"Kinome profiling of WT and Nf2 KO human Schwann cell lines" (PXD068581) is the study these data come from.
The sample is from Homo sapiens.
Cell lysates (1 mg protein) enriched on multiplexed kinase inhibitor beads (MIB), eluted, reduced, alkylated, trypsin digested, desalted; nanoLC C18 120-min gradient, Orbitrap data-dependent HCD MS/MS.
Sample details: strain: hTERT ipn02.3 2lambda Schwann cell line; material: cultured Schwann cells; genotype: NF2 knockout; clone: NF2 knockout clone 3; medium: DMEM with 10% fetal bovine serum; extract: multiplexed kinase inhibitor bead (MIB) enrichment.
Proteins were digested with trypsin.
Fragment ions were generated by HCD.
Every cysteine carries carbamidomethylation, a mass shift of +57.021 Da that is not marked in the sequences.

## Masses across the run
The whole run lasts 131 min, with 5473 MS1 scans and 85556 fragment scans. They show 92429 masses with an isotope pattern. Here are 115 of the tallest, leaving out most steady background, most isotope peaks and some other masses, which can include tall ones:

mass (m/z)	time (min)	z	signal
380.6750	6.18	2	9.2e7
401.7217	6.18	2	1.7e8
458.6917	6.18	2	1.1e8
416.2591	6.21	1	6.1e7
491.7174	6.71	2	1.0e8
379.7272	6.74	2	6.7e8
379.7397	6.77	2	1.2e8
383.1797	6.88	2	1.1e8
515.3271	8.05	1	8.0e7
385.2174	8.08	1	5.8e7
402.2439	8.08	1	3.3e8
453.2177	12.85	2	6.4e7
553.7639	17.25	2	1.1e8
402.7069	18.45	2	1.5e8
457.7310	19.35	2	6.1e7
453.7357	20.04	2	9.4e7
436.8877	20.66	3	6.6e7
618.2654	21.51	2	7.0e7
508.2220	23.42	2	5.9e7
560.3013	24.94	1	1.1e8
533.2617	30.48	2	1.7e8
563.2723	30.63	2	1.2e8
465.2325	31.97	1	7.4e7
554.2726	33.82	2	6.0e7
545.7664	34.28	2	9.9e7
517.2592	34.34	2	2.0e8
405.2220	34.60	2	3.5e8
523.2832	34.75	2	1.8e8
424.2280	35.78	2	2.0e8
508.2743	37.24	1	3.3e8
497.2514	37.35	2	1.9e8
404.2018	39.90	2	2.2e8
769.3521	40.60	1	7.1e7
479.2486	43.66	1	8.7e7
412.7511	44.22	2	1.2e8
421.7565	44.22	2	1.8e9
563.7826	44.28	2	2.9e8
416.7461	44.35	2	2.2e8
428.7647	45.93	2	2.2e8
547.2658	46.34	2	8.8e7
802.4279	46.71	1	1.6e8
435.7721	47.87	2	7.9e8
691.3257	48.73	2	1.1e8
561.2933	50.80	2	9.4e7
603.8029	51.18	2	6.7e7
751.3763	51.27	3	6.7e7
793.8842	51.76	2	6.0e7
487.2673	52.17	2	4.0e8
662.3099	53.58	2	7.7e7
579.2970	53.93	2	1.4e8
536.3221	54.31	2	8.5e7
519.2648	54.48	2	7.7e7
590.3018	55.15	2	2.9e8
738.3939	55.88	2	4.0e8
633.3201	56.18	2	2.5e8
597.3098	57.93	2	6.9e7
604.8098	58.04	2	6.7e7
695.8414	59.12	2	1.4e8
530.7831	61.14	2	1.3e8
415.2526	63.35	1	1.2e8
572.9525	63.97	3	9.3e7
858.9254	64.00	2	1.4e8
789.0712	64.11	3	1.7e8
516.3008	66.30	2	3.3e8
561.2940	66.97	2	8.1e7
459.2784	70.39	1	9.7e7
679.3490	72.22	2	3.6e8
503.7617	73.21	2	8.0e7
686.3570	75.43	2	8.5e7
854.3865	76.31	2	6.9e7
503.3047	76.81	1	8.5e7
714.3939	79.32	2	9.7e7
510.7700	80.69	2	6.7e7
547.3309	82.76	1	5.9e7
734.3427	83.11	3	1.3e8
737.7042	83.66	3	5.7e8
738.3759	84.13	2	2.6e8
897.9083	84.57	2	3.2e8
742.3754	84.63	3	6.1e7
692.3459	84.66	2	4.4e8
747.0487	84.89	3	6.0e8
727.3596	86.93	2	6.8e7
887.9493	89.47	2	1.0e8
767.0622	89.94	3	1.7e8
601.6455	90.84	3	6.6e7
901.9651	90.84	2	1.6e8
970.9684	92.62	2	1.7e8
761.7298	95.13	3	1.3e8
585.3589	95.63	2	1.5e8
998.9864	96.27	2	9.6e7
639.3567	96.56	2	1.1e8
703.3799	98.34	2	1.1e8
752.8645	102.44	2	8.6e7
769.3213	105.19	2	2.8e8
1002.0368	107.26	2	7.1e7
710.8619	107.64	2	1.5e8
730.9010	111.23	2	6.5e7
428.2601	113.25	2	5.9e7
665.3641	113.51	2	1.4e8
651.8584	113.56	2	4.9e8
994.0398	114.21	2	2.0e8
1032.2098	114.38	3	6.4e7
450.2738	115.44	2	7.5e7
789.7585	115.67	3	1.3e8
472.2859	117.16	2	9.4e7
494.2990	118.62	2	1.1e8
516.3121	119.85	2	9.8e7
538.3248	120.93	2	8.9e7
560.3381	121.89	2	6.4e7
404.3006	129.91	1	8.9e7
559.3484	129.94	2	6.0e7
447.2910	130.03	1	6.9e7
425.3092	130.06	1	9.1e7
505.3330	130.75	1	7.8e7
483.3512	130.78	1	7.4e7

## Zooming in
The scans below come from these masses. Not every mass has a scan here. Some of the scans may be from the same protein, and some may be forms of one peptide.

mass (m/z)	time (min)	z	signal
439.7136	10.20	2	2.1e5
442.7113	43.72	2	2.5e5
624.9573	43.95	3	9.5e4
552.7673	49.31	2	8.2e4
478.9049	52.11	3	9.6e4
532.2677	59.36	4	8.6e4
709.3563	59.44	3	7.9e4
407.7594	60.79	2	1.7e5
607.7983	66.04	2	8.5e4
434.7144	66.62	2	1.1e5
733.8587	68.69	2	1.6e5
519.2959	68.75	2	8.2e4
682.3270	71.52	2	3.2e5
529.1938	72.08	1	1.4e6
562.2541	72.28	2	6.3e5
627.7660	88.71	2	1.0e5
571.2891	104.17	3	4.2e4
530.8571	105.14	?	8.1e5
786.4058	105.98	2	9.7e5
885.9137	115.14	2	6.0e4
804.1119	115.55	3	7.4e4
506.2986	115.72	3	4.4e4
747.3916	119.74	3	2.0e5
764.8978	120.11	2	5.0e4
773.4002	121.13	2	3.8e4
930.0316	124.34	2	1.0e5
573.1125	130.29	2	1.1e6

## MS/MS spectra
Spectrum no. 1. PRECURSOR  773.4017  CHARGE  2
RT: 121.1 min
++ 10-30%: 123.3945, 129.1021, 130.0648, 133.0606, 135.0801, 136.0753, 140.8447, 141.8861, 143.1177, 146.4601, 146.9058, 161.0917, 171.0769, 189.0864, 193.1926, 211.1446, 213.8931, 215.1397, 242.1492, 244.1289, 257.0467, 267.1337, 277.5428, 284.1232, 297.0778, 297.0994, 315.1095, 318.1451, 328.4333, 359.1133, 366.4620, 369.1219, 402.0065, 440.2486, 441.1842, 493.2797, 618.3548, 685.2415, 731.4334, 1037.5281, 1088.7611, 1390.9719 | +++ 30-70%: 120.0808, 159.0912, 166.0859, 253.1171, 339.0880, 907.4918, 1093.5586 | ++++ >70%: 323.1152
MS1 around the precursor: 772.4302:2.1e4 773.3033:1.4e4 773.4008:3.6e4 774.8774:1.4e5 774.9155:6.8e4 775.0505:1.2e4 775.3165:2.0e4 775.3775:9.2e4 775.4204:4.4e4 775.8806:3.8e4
Candidates, best first:
1) KDPVPDLAAWVTSF	moderate, 80%
Protein: Alpha-N-acetylglucosaminidase (NAGLU, P54802), if the peptide is right
Fragment assignments: 120.0808 -> imm(F), 159.0912 -> imm(W), 166.0859 -> y1, 244.1289 -> b2, 253.1171 -> y2, 440.2486 -> b4, 907.4918 -> b9, 1093.5586 -> b10

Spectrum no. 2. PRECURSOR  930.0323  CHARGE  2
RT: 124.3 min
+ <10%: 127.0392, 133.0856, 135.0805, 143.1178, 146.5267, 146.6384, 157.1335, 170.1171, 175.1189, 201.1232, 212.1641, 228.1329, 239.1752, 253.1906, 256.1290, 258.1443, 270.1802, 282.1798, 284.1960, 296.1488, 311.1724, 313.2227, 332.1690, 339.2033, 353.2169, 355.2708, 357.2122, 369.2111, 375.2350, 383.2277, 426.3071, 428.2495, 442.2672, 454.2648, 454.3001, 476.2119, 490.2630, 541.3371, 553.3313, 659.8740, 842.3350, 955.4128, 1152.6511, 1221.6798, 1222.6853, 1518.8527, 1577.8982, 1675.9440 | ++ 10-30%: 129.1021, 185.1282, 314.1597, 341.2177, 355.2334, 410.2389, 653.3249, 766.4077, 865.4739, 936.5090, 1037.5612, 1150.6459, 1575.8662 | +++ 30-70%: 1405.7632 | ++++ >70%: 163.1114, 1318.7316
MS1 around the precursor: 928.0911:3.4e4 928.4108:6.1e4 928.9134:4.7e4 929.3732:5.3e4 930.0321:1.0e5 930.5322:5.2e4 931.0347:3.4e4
Candidates, best first:
1) LAVGLSPALTAVLYDLSR	very high, 99%
Protein: Serine/threonine-protein kinase mTOR (MTOR, P42345)
Fragment assignments: 157.1335 -> a2, 175.1189 -> y1, 185.1282 -> b2, 201.1232 -> LS internal, 228.1329 -> AVG internal, 256.1290 -> SPA internal, 258.1443 -> GLS internal, 270.1802 -> VGL internal, 282.1798 -> PAL internal, 284.1960 -> b3, 313.2227 -> a4, 341.2177 -> b4, 357.2122 -> VGLS internal, 369.2111 -> LSPA internal, 375.2350 -> y3, 383.2277 -> PALT internal, 426.3071 -> a5, 454.2648 -> PALTA internal, 454.3001 -> b5, 490.2630 -> y4, 541.3371 -> b6, 553.3313 -> PALTAV internal, 653.3249 -> y5, 659.8740 -> y12^2, 766.4077 -> y6, 865.4739 -> y7, 936.5090 -> y8, 1037.5612 -> y9, 1150.6459 -> y10, 1221.6798 -> y11, 1222.6853 -> y11 isotope, 1318.7316 -> y12, 1405.7632 -> y13, 1518.8527 -> y14, 1575.8662 -> y15

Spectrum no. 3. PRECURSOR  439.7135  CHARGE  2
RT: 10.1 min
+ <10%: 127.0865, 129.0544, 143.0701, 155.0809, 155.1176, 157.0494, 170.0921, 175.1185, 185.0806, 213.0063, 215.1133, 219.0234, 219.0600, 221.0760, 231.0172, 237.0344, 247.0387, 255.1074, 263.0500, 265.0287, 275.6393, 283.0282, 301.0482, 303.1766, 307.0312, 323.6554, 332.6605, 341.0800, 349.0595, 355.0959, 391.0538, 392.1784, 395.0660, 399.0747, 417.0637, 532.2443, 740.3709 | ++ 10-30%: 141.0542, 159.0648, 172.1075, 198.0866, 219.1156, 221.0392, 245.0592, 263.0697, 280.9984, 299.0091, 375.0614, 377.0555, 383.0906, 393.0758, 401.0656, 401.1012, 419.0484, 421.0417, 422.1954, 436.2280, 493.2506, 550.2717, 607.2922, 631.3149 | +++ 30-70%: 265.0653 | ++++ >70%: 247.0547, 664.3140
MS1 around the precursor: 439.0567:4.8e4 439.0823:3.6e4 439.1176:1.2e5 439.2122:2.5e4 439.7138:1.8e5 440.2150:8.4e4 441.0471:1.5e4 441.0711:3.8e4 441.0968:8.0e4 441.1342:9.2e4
Candidates, best first:
1) DRGGFGGGR	moderate, 75%
Protein: RNA-binding protein EWS (EWSR1, Q01844), if the peptide is right
Fragment assignments: 175.1185 -> y1, 185.0806 -> b4-NH3^2, 215.1133 -> y2-NH3, 255.1074 -> b2-NH3, 275.6393 -> y6^2, 493.2506 -> y5, 550.2717 -> y6, 607.2922 -> y7

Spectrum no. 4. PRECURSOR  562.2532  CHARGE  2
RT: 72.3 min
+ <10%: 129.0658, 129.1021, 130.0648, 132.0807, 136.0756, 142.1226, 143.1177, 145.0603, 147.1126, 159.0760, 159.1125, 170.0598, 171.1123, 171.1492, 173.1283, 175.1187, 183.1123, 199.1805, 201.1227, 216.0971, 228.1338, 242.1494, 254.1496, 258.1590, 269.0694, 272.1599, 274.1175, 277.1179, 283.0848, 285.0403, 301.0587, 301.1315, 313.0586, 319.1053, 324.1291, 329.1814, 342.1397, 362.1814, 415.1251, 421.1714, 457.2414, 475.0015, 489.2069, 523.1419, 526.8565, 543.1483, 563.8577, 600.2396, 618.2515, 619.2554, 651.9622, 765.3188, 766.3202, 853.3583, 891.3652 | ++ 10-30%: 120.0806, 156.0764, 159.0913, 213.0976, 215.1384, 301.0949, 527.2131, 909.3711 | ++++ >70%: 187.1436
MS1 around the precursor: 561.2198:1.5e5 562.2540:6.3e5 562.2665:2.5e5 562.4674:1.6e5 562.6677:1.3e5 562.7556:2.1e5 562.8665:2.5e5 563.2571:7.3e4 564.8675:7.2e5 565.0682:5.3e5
Candidates, best first:
1) TLGSFEFEGH	very high, 99%
Protein: Serine/threonine-protein kinase mTOR (MTOR, P42345)
Fragment assignments: 120.0806 -> imm(F), 143.1177 -> LG-CO internal, 145.0603 -> GS internal, 156.0764 -> y1, 171.1123 -> LG internal, 187.1436 -> a2, 213.0976 -> y2, 215.1384 -> b2, 254.1496 -> b3-H2O, 272.1599 -> b3, 277.1179 -> FE internal, 324.1291 -> y3-H2O, 342.1397 -> y3, 421.1714 -> GSFE internal, 489.2069 -> y4, 600.2396 -> y5-H2O, 618.2515 -> y5, 765.3188 -> y6, 891.3652 -> y8-H2O, 909.3711 -> y8

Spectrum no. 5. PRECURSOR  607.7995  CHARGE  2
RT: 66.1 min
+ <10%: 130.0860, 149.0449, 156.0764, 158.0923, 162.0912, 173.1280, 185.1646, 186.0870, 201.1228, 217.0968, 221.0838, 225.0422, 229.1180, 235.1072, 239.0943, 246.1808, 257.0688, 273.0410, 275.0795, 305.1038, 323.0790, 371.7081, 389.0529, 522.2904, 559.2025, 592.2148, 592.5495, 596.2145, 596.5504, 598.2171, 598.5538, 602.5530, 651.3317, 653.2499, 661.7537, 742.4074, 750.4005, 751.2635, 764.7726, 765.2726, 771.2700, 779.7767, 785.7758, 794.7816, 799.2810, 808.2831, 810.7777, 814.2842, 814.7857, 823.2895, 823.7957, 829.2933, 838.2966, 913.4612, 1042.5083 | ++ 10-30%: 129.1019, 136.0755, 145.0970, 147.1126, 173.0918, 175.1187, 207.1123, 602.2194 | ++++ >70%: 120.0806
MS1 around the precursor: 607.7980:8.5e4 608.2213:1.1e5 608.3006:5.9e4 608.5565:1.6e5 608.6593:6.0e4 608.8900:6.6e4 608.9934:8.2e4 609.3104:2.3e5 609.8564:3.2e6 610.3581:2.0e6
Candidates, best first:
1) TAEYVEFEVK	high, 95%
Protein: Serine/threonine-protein kinase mTOR (MTOR, P42345)
Fragment assignments: 120.0806 -> imm(F), 129.1019 -> y1-H2O, 130.0860 -> y1-NH3, 136.0755 -> imm(Y), 145.0970 -> a2, 147.1126 -> y1, 173.0918 -> b2, 246.1808 -> y2, 522.2904 -> y4, 651.3317 -> y5, 750.4005 -> y6, 913.4612 -> y7, 1042.5083 -> y8

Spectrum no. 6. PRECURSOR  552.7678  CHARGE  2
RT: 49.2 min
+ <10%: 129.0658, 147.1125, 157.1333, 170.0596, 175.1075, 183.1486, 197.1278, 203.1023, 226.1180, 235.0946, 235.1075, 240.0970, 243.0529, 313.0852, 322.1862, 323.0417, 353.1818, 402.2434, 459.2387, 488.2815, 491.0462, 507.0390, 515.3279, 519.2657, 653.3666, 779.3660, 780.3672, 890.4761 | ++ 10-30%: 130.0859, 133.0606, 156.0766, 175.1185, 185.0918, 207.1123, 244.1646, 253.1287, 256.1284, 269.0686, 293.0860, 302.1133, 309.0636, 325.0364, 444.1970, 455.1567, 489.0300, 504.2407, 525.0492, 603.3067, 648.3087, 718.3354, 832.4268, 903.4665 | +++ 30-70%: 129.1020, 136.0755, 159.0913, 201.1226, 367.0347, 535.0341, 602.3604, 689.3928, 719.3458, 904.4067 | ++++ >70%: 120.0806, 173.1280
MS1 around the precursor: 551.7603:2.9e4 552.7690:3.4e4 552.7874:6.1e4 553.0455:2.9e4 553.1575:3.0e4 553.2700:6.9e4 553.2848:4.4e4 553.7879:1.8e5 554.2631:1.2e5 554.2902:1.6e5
Candidates, best first:
1) TVWDVGGQDK	very high, 99%
Protein: ADP-ribosylation factor 1 (ARF1, P84077) (or a close relative)
Fragment assignments: 129.1020 -> y1-H2O, 130.0859 -> y1-NH3, 147.1125 -> y1, 159.0913 -> imm(W), 173.1280 -> a2, 201.1226 -> b2, 444.1970 -> y8-NH3^2, 504.2407 -> y5, 603.3067 -> y6, 718.3354 -> y7, 904.4067 -> y8

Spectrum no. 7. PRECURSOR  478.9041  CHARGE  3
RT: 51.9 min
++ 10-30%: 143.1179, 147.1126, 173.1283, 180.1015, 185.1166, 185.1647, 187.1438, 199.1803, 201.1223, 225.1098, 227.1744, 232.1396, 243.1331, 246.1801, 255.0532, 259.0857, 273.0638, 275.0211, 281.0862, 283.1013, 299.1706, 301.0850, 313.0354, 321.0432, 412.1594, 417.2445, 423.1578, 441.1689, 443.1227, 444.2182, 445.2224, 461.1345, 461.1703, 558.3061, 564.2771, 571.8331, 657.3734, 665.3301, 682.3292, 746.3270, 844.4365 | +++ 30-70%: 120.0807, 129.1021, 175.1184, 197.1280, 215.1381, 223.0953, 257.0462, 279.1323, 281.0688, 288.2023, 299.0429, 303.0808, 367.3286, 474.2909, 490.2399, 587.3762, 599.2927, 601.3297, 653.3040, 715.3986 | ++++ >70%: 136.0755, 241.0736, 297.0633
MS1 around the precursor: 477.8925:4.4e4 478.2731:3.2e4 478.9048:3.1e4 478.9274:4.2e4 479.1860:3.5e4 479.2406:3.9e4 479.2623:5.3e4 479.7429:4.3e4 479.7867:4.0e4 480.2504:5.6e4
Candidates, best first:
1) ELQHYVTM[Oxidation]ELR	very high, 99%
Protein: Serine/threonine-protein kinase mTOR (MTOR, P42345)
Fragment assignments: 136.0755 -> imm(Y), 175.1184 -> y1, 215.1381 -> a2, 243.1331 -> b2, 288.2023 -> y2, 417.2445 -> y3, 490.2399 -> b4-H2O, 564.2771 -> y4, 601.3297 -> y5-CH4SO, 653.3040 -> b5-H2O, 665.3301 -> y5

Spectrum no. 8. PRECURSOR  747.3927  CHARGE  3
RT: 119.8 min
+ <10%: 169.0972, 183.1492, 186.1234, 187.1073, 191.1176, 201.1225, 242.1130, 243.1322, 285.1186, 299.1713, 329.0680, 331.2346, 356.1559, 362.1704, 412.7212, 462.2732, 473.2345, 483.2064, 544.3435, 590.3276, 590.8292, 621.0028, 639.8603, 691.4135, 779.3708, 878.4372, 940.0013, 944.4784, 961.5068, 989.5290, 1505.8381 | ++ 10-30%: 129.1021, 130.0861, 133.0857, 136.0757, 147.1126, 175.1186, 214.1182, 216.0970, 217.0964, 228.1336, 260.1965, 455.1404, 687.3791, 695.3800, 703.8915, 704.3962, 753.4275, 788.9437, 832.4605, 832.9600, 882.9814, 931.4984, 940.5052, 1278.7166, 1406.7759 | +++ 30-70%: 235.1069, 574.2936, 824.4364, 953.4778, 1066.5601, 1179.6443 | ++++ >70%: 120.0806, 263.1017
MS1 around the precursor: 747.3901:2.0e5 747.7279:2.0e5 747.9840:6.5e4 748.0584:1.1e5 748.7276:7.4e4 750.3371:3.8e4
Candidates, best first:
1) FDVNTSAVQVLIEHIGNLDR	very high, 99%
Protein: Clathrin heavy chain 1 (CLTC, Q00610)
Fragment assignments: 120.0806 -> imm(F), 175.1186 -> y1, 186.1234 -> VN-CO internal, 214.1182 -> VN internal, 216.0970 -> NT internal, 228.1336 -> VQ internal, 235.1069 -> a2, 243.1322 -> IE internal, 263.1017 -> b2, 299.1713 -> AVQ internal, 362.1704 -> b3, 412.7212 -> y7^2, 574.2936 -> y5, 590.3276 -> y10^2, 590.8292 -> y10^2 isotope, 639.8603 -> y11^2, 687.3791 -> y6, 695.3800 -> y12-NH3^2, 703.8915 -> y12^2, 704.3962 -> y12^2 isotope, 753.4275 -> y13^2, 788.9437 -> y14^2, 824.4364 -> y7, 832.4605 -> y15^2, 832.9600 -> y15^2 isotope, 882.9814 -> y16^2, 931.4984 -> y17-NH3^2, 940.0013 -> y17^2, 940.5052 -> y17^2 isotope, 953.4778 -> y8, 989.5290 -> y18^2, 1066.5601 -> y9, 1179.6443 -> y10, 1278.7166 -> y11, 1406.7759 -> y12, 1505.8381 -> y13

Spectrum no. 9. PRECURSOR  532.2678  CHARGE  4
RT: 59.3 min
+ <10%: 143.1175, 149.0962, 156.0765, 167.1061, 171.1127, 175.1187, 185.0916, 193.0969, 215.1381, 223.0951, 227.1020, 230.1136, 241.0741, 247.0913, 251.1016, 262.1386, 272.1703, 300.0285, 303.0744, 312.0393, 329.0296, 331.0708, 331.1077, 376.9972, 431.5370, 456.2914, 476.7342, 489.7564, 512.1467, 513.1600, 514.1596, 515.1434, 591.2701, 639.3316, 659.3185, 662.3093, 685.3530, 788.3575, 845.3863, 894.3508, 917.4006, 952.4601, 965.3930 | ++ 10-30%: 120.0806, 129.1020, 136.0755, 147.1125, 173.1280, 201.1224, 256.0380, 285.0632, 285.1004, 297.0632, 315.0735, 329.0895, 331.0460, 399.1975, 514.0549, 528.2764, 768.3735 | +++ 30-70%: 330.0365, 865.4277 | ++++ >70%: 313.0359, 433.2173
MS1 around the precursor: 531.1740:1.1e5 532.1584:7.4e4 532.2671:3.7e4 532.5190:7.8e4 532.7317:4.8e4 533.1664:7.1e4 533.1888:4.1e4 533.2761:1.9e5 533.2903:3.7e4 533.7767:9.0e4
Candidates, best first:
1) LREEMEEITQQQLVHDK	high, 90%
Protein: Serine/threonine-protein kinase mTOR (MTOR, P42345)
Fragment assignments: 129.1020 -> y1-H2O, 147.1125 -> y1, 262.1386 -> y2, 399.1975 -> y3, 489.7564 -> y8-NH3^2, 528.2764 -> b4, 659.3185 -> b5, 788.3575 -> b6, 917.4006 -> b7

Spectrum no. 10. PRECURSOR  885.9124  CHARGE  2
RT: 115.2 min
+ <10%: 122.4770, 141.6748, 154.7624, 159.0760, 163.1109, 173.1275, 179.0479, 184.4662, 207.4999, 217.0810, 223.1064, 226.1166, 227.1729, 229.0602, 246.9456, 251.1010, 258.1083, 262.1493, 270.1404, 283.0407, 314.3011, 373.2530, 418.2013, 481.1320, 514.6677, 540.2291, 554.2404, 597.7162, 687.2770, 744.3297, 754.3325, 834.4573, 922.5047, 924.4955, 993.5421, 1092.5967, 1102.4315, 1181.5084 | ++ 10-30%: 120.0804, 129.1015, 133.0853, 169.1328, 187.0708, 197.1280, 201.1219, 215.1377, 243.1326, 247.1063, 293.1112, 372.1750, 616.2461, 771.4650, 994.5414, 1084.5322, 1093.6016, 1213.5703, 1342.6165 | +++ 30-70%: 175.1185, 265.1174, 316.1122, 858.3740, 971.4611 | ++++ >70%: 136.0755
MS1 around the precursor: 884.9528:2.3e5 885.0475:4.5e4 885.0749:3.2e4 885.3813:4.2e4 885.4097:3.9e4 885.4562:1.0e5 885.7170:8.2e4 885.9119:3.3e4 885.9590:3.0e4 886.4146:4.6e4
Candidates, best first:
1) ADELEELINYYQDR	very high, 99%
Protein: Clathrin heavy chain 1 (CLTC, Q00610)
Fragment assignments: 136.0755 -> imm(Y), 159.0760 -> a2, 175.1185 -> y1, 187.0708 -> b2, 215.1377 -> EL-CO internal, 227.1729 -> LI internal, 243.1326 -> EL internal, 316.1122 -> b3, 372.1750 -> ELE internal, 418.2013 -> y3, 540.2291 -> b5-H2O, 687.2770 -> b6, 744.3297 -> y5, 858.3740 -> y6, 971.4611 -> y7, 1084.5322 -> y8, 1213.5703 -> y9, 1342.6165 -> y10

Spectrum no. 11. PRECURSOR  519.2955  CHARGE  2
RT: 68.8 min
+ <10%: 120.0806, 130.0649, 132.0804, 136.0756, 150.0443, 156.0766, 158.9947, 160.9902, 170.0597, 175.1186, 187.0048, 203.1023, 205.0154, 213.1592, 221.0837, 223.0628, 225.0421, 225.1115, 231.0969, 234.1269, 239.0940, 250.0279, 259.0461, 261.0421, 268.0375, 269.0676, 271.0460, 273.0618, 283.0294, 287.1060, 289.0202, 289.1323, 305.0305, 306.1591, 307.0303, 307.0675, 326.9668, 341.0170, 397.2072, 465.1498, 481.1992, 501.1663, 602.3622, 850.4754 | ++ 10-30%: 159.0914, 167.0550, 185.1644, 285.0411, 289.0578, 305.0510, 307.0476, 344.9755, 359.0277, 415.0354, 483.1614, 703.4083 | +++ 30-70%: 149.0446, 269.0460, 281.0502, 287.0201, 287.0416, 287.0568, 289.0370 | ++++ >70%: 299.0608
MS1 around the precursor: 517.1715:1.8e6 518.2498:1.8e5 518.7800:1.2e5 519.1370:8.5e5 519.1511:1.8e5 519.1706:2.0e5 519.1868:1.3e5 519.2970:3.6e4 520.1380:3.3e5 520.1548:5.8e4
Candidates, best first: unidentified

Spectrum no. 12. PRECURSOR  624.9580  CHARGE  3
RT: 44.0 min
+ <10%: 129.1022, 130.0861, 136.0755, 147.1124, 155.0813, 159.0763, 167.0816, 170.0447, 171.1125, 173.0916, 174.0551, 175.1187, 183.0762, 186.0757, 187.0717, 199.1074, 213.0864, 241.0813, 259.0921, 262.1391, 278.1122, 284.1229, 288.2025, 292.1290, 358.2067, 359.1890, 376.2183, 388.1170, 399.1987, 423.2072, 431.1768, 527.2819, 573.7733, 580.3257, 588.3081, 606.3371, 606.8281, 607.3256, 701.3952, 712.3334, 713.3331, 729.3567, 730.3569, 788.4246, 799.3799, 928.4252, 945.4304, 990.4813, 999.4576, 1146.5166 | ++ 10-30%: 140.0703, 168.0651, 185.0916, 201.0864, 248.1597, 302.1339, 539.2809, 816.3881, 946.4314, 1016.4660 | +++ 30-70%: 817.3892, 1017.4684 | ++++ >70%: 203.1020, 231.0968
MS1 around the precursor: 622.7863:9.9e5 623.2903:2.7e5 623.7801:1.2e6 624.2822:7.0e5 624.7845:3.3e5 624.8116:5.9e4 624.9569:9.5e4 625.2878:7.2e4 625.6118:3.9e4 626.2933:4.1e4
Relative to scan 9, the neutral mass is about 253.19 Da lighter. The peaks in common include that scan's y1, y2 and y3.
Candidates, best first:
1) EEM[Oxidation]EEITQQQLVHDK	high, 90%
Protein: Serine/threonine-protein kinase mTOR (MTOR, P42345)
Fragment assignments: 129.1022 -> y1-H2O, 130.0861 -> y1-NH3, 147.1124 -> y1, 231.0968 -> a2, 241.0813 -> b2-H2O, 259.0921 -> b2, 262.1391 -> y2, 388.1170 -> b3-H2O, 399.1987 -> y3, 799.3799 -> y13-NH3^2

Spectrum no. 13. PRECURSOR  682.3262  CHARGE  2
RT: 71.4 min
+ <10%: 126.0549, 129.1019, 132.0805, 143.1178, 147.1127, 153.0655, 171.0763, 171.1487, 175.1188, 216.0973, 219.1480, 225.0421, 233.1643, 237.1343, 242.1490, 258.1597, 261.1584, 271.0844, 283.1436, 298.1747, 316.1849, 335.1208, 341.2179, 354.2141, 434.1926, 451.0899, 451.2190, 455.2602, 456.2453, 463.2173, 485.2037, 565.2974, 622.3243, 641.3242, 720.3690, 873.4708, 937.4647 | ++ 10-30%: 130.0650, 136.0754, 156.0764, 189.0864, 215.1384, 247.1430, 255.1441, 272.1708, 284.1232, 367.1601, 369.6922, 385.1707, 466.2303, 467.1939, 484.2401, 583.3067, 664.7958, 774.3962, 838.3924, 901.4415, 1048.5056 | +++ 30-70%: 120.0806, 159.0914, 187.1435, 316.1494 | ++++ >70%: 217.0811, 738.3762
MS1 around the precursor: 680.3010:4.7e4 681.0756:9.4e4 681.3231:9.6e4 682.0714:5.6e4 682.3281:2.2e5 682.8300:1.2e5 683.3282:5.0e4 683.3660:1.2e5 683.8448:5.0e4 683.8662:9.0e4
Candidates, best first:
1) SEVFYPGETVVH	very high, 99%
Protein: Sigma non-opioid intracellular receptor 1 (SIGMAR1, Q99720)
Fragment assignments: 120.0806 -> imm(F), 136.0754 -> imm(Y), 156.0764 -> y1, 189.0864 -> a2, 217.0811 -> b2, 219.1480 -> VF-CO internal, 237.1343 -> y2-H2O, 247.1430 -> VF internal, 255.1441 -> y2, 284.1232 -> PGE internal, 316.1494 -> b3, 354.2141 -> y3, 369.6922 -> y7^2, 385.1707 -> PGET internal, 451.2190 -> y8^2, 455.2602 -> y4, 463.2173 -> b4, 484.2401 -> PGETV internal, 583.3067 -> PGETVV internal, 641.3242 -> y6, 720.3690 -> y7-H2O, 738.3762 -> y7, 901.4415 -> y8, 1048.5056 -> y9

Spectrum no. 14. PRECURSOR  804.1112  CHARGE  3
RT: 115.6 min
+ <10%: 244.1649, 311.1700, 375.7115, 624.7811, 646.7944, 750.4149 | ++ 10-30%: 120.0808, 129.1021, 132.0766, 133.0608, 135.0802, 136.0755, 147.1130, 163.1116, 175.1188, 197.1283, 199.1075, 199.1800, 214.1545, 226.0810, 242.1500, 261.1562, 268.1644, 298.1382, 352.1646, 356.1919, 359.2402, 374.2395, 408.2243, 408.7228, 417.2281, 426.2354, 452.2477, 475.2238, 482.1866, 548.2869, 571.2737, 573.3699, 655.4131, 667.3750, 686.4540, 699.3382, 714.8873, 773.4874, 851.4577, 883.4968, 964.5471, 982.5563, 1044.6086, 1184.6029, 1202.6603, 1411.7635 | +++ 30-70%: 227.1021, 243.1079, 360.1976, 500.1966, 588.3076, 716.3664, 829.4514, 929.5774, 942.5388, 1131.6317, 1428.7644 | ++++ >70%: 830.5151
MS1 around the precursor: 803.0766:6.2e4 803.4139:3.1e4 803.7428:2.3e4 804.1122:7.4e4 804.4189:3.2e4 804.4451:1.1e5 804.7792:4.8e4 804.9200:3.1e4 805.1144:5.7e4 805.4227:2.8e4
Candidates, best first:
1) QLASPGLTTLPEASDVGSITLALR	very high, 98%
Protein: Serine/threonine-protein kinase mTOR (MTOR, P42345)
Fragment assignments: 175.1188 -> y1, 214.1545 -> a2, 242.1500 -> b2, 268.1644 -> PGL internal, 298.1382 -> PEA internal, 359.2402 -> y3, 500.1966 -> PEASD internal, 573.3699 -> y5, 667.3750 -> b7, 686.4540 -> y6, 714.8873 -> y14^2, 750.4149 -> b8-H2O, 773.4874 -> y7, 830.5151 -> y8, 851.4577 -> b9-H2O, 929.5774 -> y9, 964.5471 -> b10-H2O, 982.5563 -> b10, 1044.6086 -> y10, 1131.6317 -> y11, 1202.6603 -> y12, 1428.7644 -> y14

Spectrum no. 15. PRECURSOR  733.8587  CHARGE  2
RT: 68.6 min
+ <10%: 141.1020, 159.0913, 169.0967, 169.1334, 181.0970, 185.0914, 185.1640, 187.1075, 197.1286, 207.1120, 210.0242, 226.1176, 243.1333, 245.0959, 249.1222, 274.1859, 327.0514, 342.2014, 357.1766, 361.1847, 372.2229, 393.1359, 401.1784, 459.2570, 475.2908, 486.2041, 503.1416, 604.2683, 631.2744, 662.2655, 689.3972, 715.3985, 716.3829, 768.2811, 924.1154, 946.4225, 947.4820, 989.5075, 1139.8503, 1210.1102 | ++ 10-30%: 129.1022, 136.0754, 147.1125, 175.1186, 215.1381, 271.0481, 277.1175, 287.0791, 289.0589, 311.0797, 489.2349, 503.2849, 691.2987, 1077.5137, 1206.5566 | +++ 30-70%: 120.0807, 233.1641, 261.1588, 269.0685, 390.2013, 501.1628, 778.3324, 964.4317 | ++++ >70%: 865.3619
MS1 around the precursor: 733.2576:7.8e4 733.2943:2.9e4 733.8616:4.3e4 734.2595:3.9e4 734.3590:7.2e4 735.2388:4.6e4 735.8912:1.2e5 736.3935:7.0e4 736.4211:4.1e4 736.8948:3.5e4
Candidates, best first:
1) IFELVSSSDANER	very high, 99%
Protein: Serine/threonine-protein kinase mTOR (MTOR, P42345)
Fragment assignments: 120.0807 -> imm(F), 169.0967 -> VS-H2O internal, 175.1186 -> y1, 187.1075 -> VS internal, 215.1381 -> EL-CO internal, 233.1641 -> a2, 243.1333 -> EL internal, 249.1222 -> FE-CO internal, 261.1588 -> b2, 277.1175 -> FE internal, 342.2014 -> ELV internal, 390.2013 -> b3, 401.1784 -> y3-NH3, 475.2908 -> a4, 489.2349 -> y4, 503.2849 -> b4, 604.2683 -> y5, 691.2987 -> y6, 778.3324 -> y7, 865.3619 -> y8, 946.4225 -> y9-H2O, 964.4317 -> y9, 1077.5137 -> y10, 1206.5566 -> y11

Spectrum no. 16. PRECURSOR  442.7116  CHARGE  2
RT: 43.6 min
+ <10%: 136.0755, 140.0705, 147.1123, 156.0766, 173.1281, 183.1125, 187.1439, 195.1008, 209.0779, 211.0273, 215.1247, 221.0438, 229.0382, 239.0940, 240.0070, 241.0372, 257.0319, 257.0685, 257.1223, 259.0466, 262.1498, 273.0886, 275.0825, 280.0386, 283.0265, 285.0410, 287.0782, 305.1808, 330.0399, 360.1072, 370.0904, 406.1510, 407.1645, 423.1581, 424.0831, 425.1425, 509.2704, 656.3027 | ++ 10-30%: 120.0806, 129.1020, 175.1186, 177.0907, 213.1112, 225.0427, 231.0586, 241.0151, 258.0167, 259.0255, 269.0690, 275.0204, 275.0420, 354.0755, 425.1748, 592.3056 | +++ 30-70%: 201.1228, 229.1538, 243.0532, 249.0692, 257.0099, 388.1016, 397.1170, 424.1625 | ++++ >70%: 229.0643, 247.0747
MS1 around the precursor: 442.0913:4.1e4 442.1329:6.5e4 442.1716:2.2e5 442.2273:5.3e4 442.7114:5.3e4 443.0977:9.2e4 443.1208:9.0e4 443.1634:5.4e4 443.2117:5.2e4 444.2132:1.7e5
Candidates, best first:
1) DLM[Oxidation]GFGTK	low, 60%
Protein: Serine/threonine-protein kinase mTOR (MTOR, P42345), if the peptide is right
Fragment assignments: 120.0806 -> imm(F), 129.1020 -> y1-H2O, 147.1123 -> y1, 201.1228 -> a2, 305.1808 -> y3, 509.2704 -> y5, 592.3056 -> y6-CH4SO, 656.3027 -> y6

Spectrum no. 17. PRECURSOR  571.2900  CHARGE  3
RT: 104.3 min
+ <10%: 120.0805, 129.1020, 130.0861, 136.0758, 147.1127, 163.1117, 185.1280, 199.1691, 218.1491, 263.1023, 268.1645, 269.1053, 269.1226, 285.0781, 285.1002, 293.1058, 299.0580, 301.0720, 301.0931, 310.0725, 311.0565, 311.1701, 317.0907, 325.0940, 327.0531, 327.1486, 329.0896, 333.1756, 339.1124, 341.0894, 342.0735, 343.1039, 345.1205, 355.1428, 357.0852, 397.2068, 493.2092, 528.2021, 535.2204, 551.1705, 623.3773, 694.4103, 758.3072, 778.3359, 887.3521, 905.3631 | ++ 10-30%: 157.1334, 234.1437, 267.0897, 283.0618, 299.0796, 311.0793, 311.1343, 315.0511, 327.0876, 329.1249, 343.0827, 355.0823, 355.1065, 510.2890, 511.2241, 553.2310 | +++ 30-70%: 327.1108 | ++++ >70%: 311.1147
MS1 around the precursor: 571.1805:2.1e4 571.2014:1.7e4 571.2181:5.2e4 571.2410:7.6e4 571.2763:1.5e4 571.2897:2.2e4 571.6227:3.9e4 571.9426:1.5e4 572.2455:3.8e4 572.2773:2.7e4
Candidates, best first:
1) AHMGMFTELAILYSK	high, 90%
Protein: Clathrin heavy chain 1 (CLTC, Q00610) (or a close relative)
Fragment assignments: 120.0805 -> imm(F), 129.1020 -> y1-H2O, 130.0861 -> y1-NH3, 136.0758 -> imm(Y), 147.1127 -> y1, 234.1437 -> y2, 397.2068 -> y3, 510.2890 -> y4, 528.2021 -> b5, 623.3773 -> y5, 694.4103 -> y6, 758.3072 -> b7-H2O, 887.3521 -> b8-H2O, 905.3631 -> b8

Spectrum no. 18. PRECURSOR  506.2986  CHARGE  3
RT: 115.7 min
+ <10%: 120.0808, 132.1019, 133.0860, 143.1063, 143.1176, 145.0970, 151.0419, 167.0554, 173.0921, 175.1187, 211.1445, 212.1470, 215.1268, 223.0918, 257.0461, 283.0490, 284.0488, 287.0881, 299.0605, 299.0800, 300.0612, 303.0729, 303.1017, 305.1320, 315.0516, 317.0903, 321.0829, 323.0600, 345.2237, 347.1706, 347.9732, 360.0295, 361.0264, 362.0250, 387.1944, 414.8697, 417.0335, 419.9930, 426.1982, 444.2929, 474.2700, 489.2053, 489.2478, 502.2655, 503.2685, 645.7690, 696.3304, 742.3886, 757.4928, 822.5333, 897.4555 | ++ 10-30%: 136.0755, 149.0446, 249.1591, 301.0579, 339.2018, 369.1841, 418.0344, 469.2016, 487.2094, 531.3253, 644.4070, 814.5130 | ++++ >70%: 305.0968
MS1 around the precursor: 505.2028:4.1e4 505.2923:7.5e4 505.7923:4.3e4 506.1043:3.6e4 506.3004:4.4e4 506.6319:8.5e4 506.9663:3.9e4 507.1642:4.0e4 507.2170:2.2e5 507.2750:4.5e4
Candidates, best first:
1) TAAFQALGLLSVAVR	very high, 99%
Protein: Serine/threonine-protein kinase mTOR (MTOR, P42345)
Fragment assignments: 120.0808 -> imm(F), 145.0970 -> a2, 173.0921 -> b2, 175.1187 -> y1, 345.2237 -> y3, 444.2929 -> y4, 531.3253 -> y5, 644.4070 -> y6, 742.3886 -> b8-H2O, 757.4928 -> y7, 814.5130 -> y8

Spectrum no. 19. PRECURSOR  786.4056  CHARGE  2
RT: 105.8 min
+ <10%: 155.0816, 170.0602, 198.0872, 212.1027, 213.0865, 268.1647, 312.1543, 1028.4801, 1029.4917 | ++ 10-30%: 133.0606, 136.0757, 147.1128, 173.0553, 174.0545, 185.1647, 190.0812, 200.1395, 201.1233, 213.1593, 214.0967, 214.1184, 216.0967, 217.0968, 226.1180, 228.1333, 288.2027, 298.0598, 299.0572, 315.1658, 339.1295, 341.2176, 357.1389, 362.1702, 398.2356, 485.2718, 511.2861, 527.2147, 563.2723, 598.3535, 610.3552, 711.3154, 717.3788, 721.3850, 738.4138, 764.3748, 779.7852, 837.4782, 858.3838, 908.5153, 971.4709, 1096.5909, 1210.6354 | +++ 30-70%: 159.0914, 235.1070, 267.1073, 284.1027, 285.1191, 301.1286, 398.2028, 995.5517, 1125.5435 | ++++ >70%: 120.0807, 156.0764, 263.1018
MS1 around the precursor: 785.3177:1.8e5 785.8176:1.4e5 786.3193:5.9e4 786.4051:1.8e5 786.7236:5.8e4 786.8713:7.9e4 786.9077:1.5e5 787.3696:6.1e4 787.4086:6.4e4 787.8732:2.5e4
Relative to scan 8, the neutral mass is about 668.36 Da lighter. The peaks in common include scan 8's b2 and b3. Moved by the same mass: scan 8's y7 to 156.0764 (y1 here), y8 to 285.1191 (y2 here), y9 to 398.2028 (y3 here), y10 to 511.2861 (y4 here), y11 to 610.3552 (y5 here).
Candidates, best first:
1) FDVNTSAVQVLIEH	very high, 99%
Protein: Clathrin heavy chain 1 (CLTC, Q00610)
Fragment assignments: 120.0807 -> imm(F), 156.0764 -> y1, 185.1647 -> VL-CO internal, 198.0872 -> NT-H2O internal, 200.1395 -> VQ-CO internal, 213.1593 -> VL internal, 214.1184 -> VN internal, 216.0967 -> NT internal, 228.1333 -> VQ internal, 235.1070 -> a2, 263.1018 -> b2, 267.1073 -> y2-H2O, 285.1191 -> y2, 315.1658 -> VNT internal, 341.2176 -> QVL internal, 362.1702 -> b3, 398.2028 -> y3, 398.2356 -> AVQV internal, 511.2861 -> y4, 610.3552 -> y5, 721.3850 -> y6-NH3, 738.4138 -> y6, 837.4782 -> y7, 908.5153 -> y8, 995.5517 -> y9, 1096.5909 -> y10, 1210.6354 -> y11

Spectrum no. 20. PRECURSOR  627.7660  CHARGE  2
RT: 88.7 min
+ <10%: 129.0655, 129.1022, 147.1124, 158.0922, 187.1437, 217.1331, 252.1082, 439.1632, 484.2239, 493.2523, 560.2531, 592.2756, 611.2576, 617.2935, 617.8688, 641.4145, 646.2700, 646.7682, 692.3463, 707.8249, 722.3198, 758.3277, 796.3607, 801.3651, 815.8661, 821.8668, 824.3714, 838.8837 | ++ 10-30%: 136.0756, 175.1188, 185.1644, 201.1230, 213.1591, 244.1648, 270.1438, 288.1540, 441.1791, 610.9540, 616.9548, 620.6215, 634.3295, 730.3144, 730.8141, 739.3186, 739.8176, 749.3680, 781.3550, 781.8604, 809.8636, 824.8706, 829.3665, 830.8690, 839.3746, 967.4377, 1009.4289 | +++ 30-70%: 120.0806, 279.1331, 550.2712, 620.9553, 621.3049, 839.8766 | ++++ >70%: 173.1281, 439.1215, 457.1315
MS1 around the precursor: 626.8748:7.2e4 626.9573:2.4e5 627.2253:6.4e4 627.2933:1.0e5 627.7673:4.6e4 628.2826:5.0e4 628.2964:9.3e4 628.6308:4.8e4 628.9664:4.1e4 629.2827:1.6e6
Candidates, best first:
1) HNIMDFAM[Oxidation]PY	moderate, 65%
Protein: Clathrin heavy chain 1 (CLTC, Q00610), if the peptide is right
Fragment assignments: 120.0806 -> imm(F), 136.0756 -> imm(Y), 252.1082 -> b2, 279.1331 -> y2, 611.2576 -> b5, 758.3277 -> b6, 801.3651 -> a7, 829.3665 -> b7

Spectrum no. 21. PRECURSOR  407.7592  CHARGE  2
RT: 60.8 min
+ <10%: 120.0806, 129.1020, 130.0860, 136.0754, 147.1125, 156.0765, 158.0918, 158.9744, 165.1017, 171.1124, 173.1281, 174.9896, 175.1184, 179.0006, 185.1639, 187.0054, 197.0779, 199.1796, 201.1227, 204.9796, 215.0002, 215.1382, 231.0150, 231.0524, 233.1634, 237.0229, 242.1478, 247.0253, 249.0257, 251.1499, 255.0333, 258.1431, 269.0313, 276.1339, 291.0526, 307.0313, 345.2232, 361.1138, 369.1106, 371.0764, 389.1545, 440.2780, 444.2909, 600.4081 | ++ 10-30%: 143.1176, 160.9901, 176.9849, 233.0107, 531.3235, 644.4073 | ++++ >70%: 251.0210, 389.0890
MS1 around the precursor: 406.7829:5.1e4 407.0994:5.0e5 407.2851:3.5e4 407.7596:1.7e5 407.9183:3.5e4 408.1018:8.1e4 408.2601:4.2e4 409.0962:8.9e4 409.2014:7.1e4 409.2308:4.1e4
Relative to scan 18, this peptide measures about 702.37 Da lighter. The peaks in common include scan 18's y1, y3, y4, y5 and y6.
Candidates, best first:
1) GLLSVAVR	high, 85%
Protein: Serine/threonine-protein kinase mTOR (MTOR, P42345)
Fragment assignments: 143.1176 -> a2, 158.0918 -> y1-NH3, 171.1124 -> b2, 175.1184 -> y1, 345.2232 -> y3, 444.2909 -> y4, 531.3235 -> y5, 644.4073 -> y6

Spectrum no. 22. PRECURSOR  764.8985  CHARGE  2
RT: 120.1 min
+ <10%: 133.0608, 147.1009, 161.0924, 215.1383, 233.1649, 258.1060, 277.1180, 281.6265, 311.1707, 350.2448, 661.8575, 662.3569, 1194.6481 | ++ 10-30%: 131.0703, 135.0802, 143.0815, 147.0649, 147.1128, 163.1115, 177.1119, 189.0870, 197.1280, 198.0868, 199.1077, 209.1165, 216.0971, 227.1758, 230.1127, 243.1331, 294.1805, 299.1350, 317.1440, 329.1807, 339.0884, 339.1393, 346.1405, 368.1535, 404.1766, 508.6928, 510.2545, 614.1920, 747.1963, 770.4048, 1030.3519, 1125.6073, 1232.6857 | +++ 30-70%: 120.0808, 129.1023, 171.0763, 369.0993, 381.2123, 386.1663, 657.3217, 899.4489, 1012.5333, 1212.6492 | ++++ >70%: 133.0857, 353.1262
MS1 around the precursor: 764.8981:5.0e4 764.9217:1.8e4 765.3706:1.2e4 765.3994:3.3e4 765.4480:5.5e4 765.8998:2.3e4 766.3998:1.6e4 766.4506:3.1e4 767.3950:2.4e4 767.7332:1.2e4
Candidates, best first:
1) STQSLIELFESFK	very high, 99%
Protein: Clathrin heavy chain 1 (CLTC, Q00610)
Fragment assignments: 120.0808 -> imm(F), 129.1023 -> y1-H2O, 147.1128 -> y1, 161.0924 -> a2, 171.0763 -> b2-H2O, 189.0870 -> b2, 198.0868 -> QS-H2O internal, 215.1383 -> IE-CO internal, 216.0971 -> QS internal, 227.1758 -> LI internal, 230.1127 -> TQ internal, 243.1331 -> IE internal, 277.1180 -> FE internal, 294.1805 -> y2, 299.1350 -> b3-H2O, 311.1707 -> QSL-H2O internal, 317.1440 -> b3, 329.1807 -> QSL internal, 381.2123 -> y3, 386.1663 -> b4-H2O, 404.1766 -> b4, 510.2545 -> y4, 657.3217 -> y5, 661.8575 -> y11-H2O^2, 662.3569 -> y11-H2O^2 isotope, 770.4048 -> y6, 899.4489 -> y7, 1012.5333 -> y8, 1125.6073 -> y9, 1194.6481 -> y10-H2O, 1212.6492 -> y10

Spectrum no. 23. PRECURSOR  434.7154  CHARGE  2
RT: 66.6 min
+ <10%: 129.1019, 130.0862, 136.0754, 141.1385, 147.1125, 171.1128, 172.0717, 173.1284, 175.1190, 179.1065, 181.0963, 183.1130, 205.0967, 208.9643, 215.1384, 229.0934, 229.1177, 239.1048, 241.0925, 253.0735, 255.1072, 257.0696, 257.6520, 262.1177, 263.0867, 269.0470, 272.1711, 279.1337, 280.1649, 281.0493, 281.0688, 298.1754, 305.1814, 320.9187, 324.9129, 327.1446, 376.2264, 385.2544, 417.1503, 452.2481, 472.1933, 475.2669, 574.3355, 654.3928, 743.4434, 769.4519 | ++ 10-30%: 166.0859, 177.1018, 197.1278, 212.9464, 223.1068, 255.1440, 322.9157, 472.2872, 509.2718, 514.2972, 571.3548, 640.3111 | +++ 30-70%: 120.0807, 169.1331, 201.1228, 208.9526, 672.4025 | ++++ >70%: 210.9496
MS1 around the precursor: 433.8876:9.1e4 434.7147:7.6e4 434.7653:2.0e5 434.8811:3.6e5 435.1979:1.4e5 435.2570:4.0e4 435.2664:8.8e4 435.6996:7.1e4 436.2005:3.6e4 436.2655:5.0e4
Candidates, best first:
1) DLMGFGTK	moderate, 80%
Protein: Serine/threonine-protein kinase mTOR (MTOR, P42345), if the peptide is right
Fragment assignments: 120.0807 -> imm(F), 129.1019 -> y1-H2O, 130.0862 -> y1-NH3, 147.1125 -> y1, 201.1228 -> a2, 229.1177 -> b2, 262.1177 -> GFG internal, 305.1814 -> y3, 452.2481 -> y4, 509.2718 -> y5, 640.3111 -> y6

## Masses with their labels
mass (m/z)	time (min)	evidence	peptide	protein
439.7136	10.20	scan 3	DRGGFGGGR (uncertain)	EWSR1, if the peptide is right
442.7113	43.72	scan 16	DLM[Oxidation]GFGTK (uncertain)	MTOR, if the peptide is right
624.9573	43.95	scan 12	EEM[Oxidation]EEITQQQLVHDK	MTOR
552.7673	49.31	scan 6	TVWDVGGQDK	ARF1 (or a close relative)
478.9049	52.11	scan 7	ELQHYVTM[Oxidation]ELR	MTOR
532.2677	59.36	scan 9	LREEMEEITQQQLVHDK	MTOR
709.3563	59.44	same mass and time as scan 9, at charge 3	LREEMEEITQQQLVHDK	MTOR
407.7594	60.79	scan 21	GLLSVAVR	MTOR
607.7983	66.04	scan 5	TAEYVEFEVK	MTOR
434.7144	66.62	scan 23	DLMGFGTK (uncertain)	MTOR, if the peptide is right
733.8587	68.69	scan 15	IFELVSSSDANER	MTOR
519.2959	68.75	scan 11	no label	-
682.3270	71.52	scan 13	SEVFYPGETVVH	SIGMAR1
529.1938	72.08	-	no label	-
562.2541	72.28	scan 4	TLGSFEFEGH	MTOR
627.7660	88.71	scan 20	HNIMDFAM[Oxidation]PY (uncertain)	CLTC, if the peptide is right
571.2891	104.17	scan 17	AHMGMFTELAILYSK	CLTC (or a close relative)
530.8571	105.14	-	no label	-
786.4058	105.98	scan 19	FDVNTSAVQVLIEH	CLTC
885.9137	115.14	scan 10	ADELEELINYYQDR	CLTC
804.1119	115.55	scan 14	QLASPGLTTLPEASDVGSITLALR	MTOR
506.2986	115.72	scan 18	TAAFQALGLLSVAVR	MTOR
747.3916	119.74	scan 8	FDVNTSAVQVLIEHIGNLDR	CLTC
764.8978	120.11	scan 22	STQSLIELFESFK	CLTC
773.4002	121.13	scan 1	KDPVPDLAAWVTSF (uncertain)	NAGLU, if the peptide is right
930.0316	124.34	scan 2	LAVGLSPALTAVLYDLSR	MTOR
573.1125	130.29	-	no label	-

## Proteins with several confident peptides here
- Scans 2, 4, 5, 7, 9, 12, 14, 15, 18 and 21: 10 peptides of Serine/threonine-protein kinase mTOR (MTOR, P42345). These scans cover residues 43-53, 71-83, 141-150, 282-298, 431-445, 509-526 and 564-597 of its 2549 residues. Scans 16 and 23 may belong here too.
- Scans 8, 10, 17, 19 and 22: 5 peptides of Clathrin heavy chain 1 (CLTC, Q00610). These scans cover residues 694-706, 1075-1094, 1280-1293 and 1312-1326 of its 1675 residues. 1 of the peptides could also come from a close relative. Scan 20 may belong here too.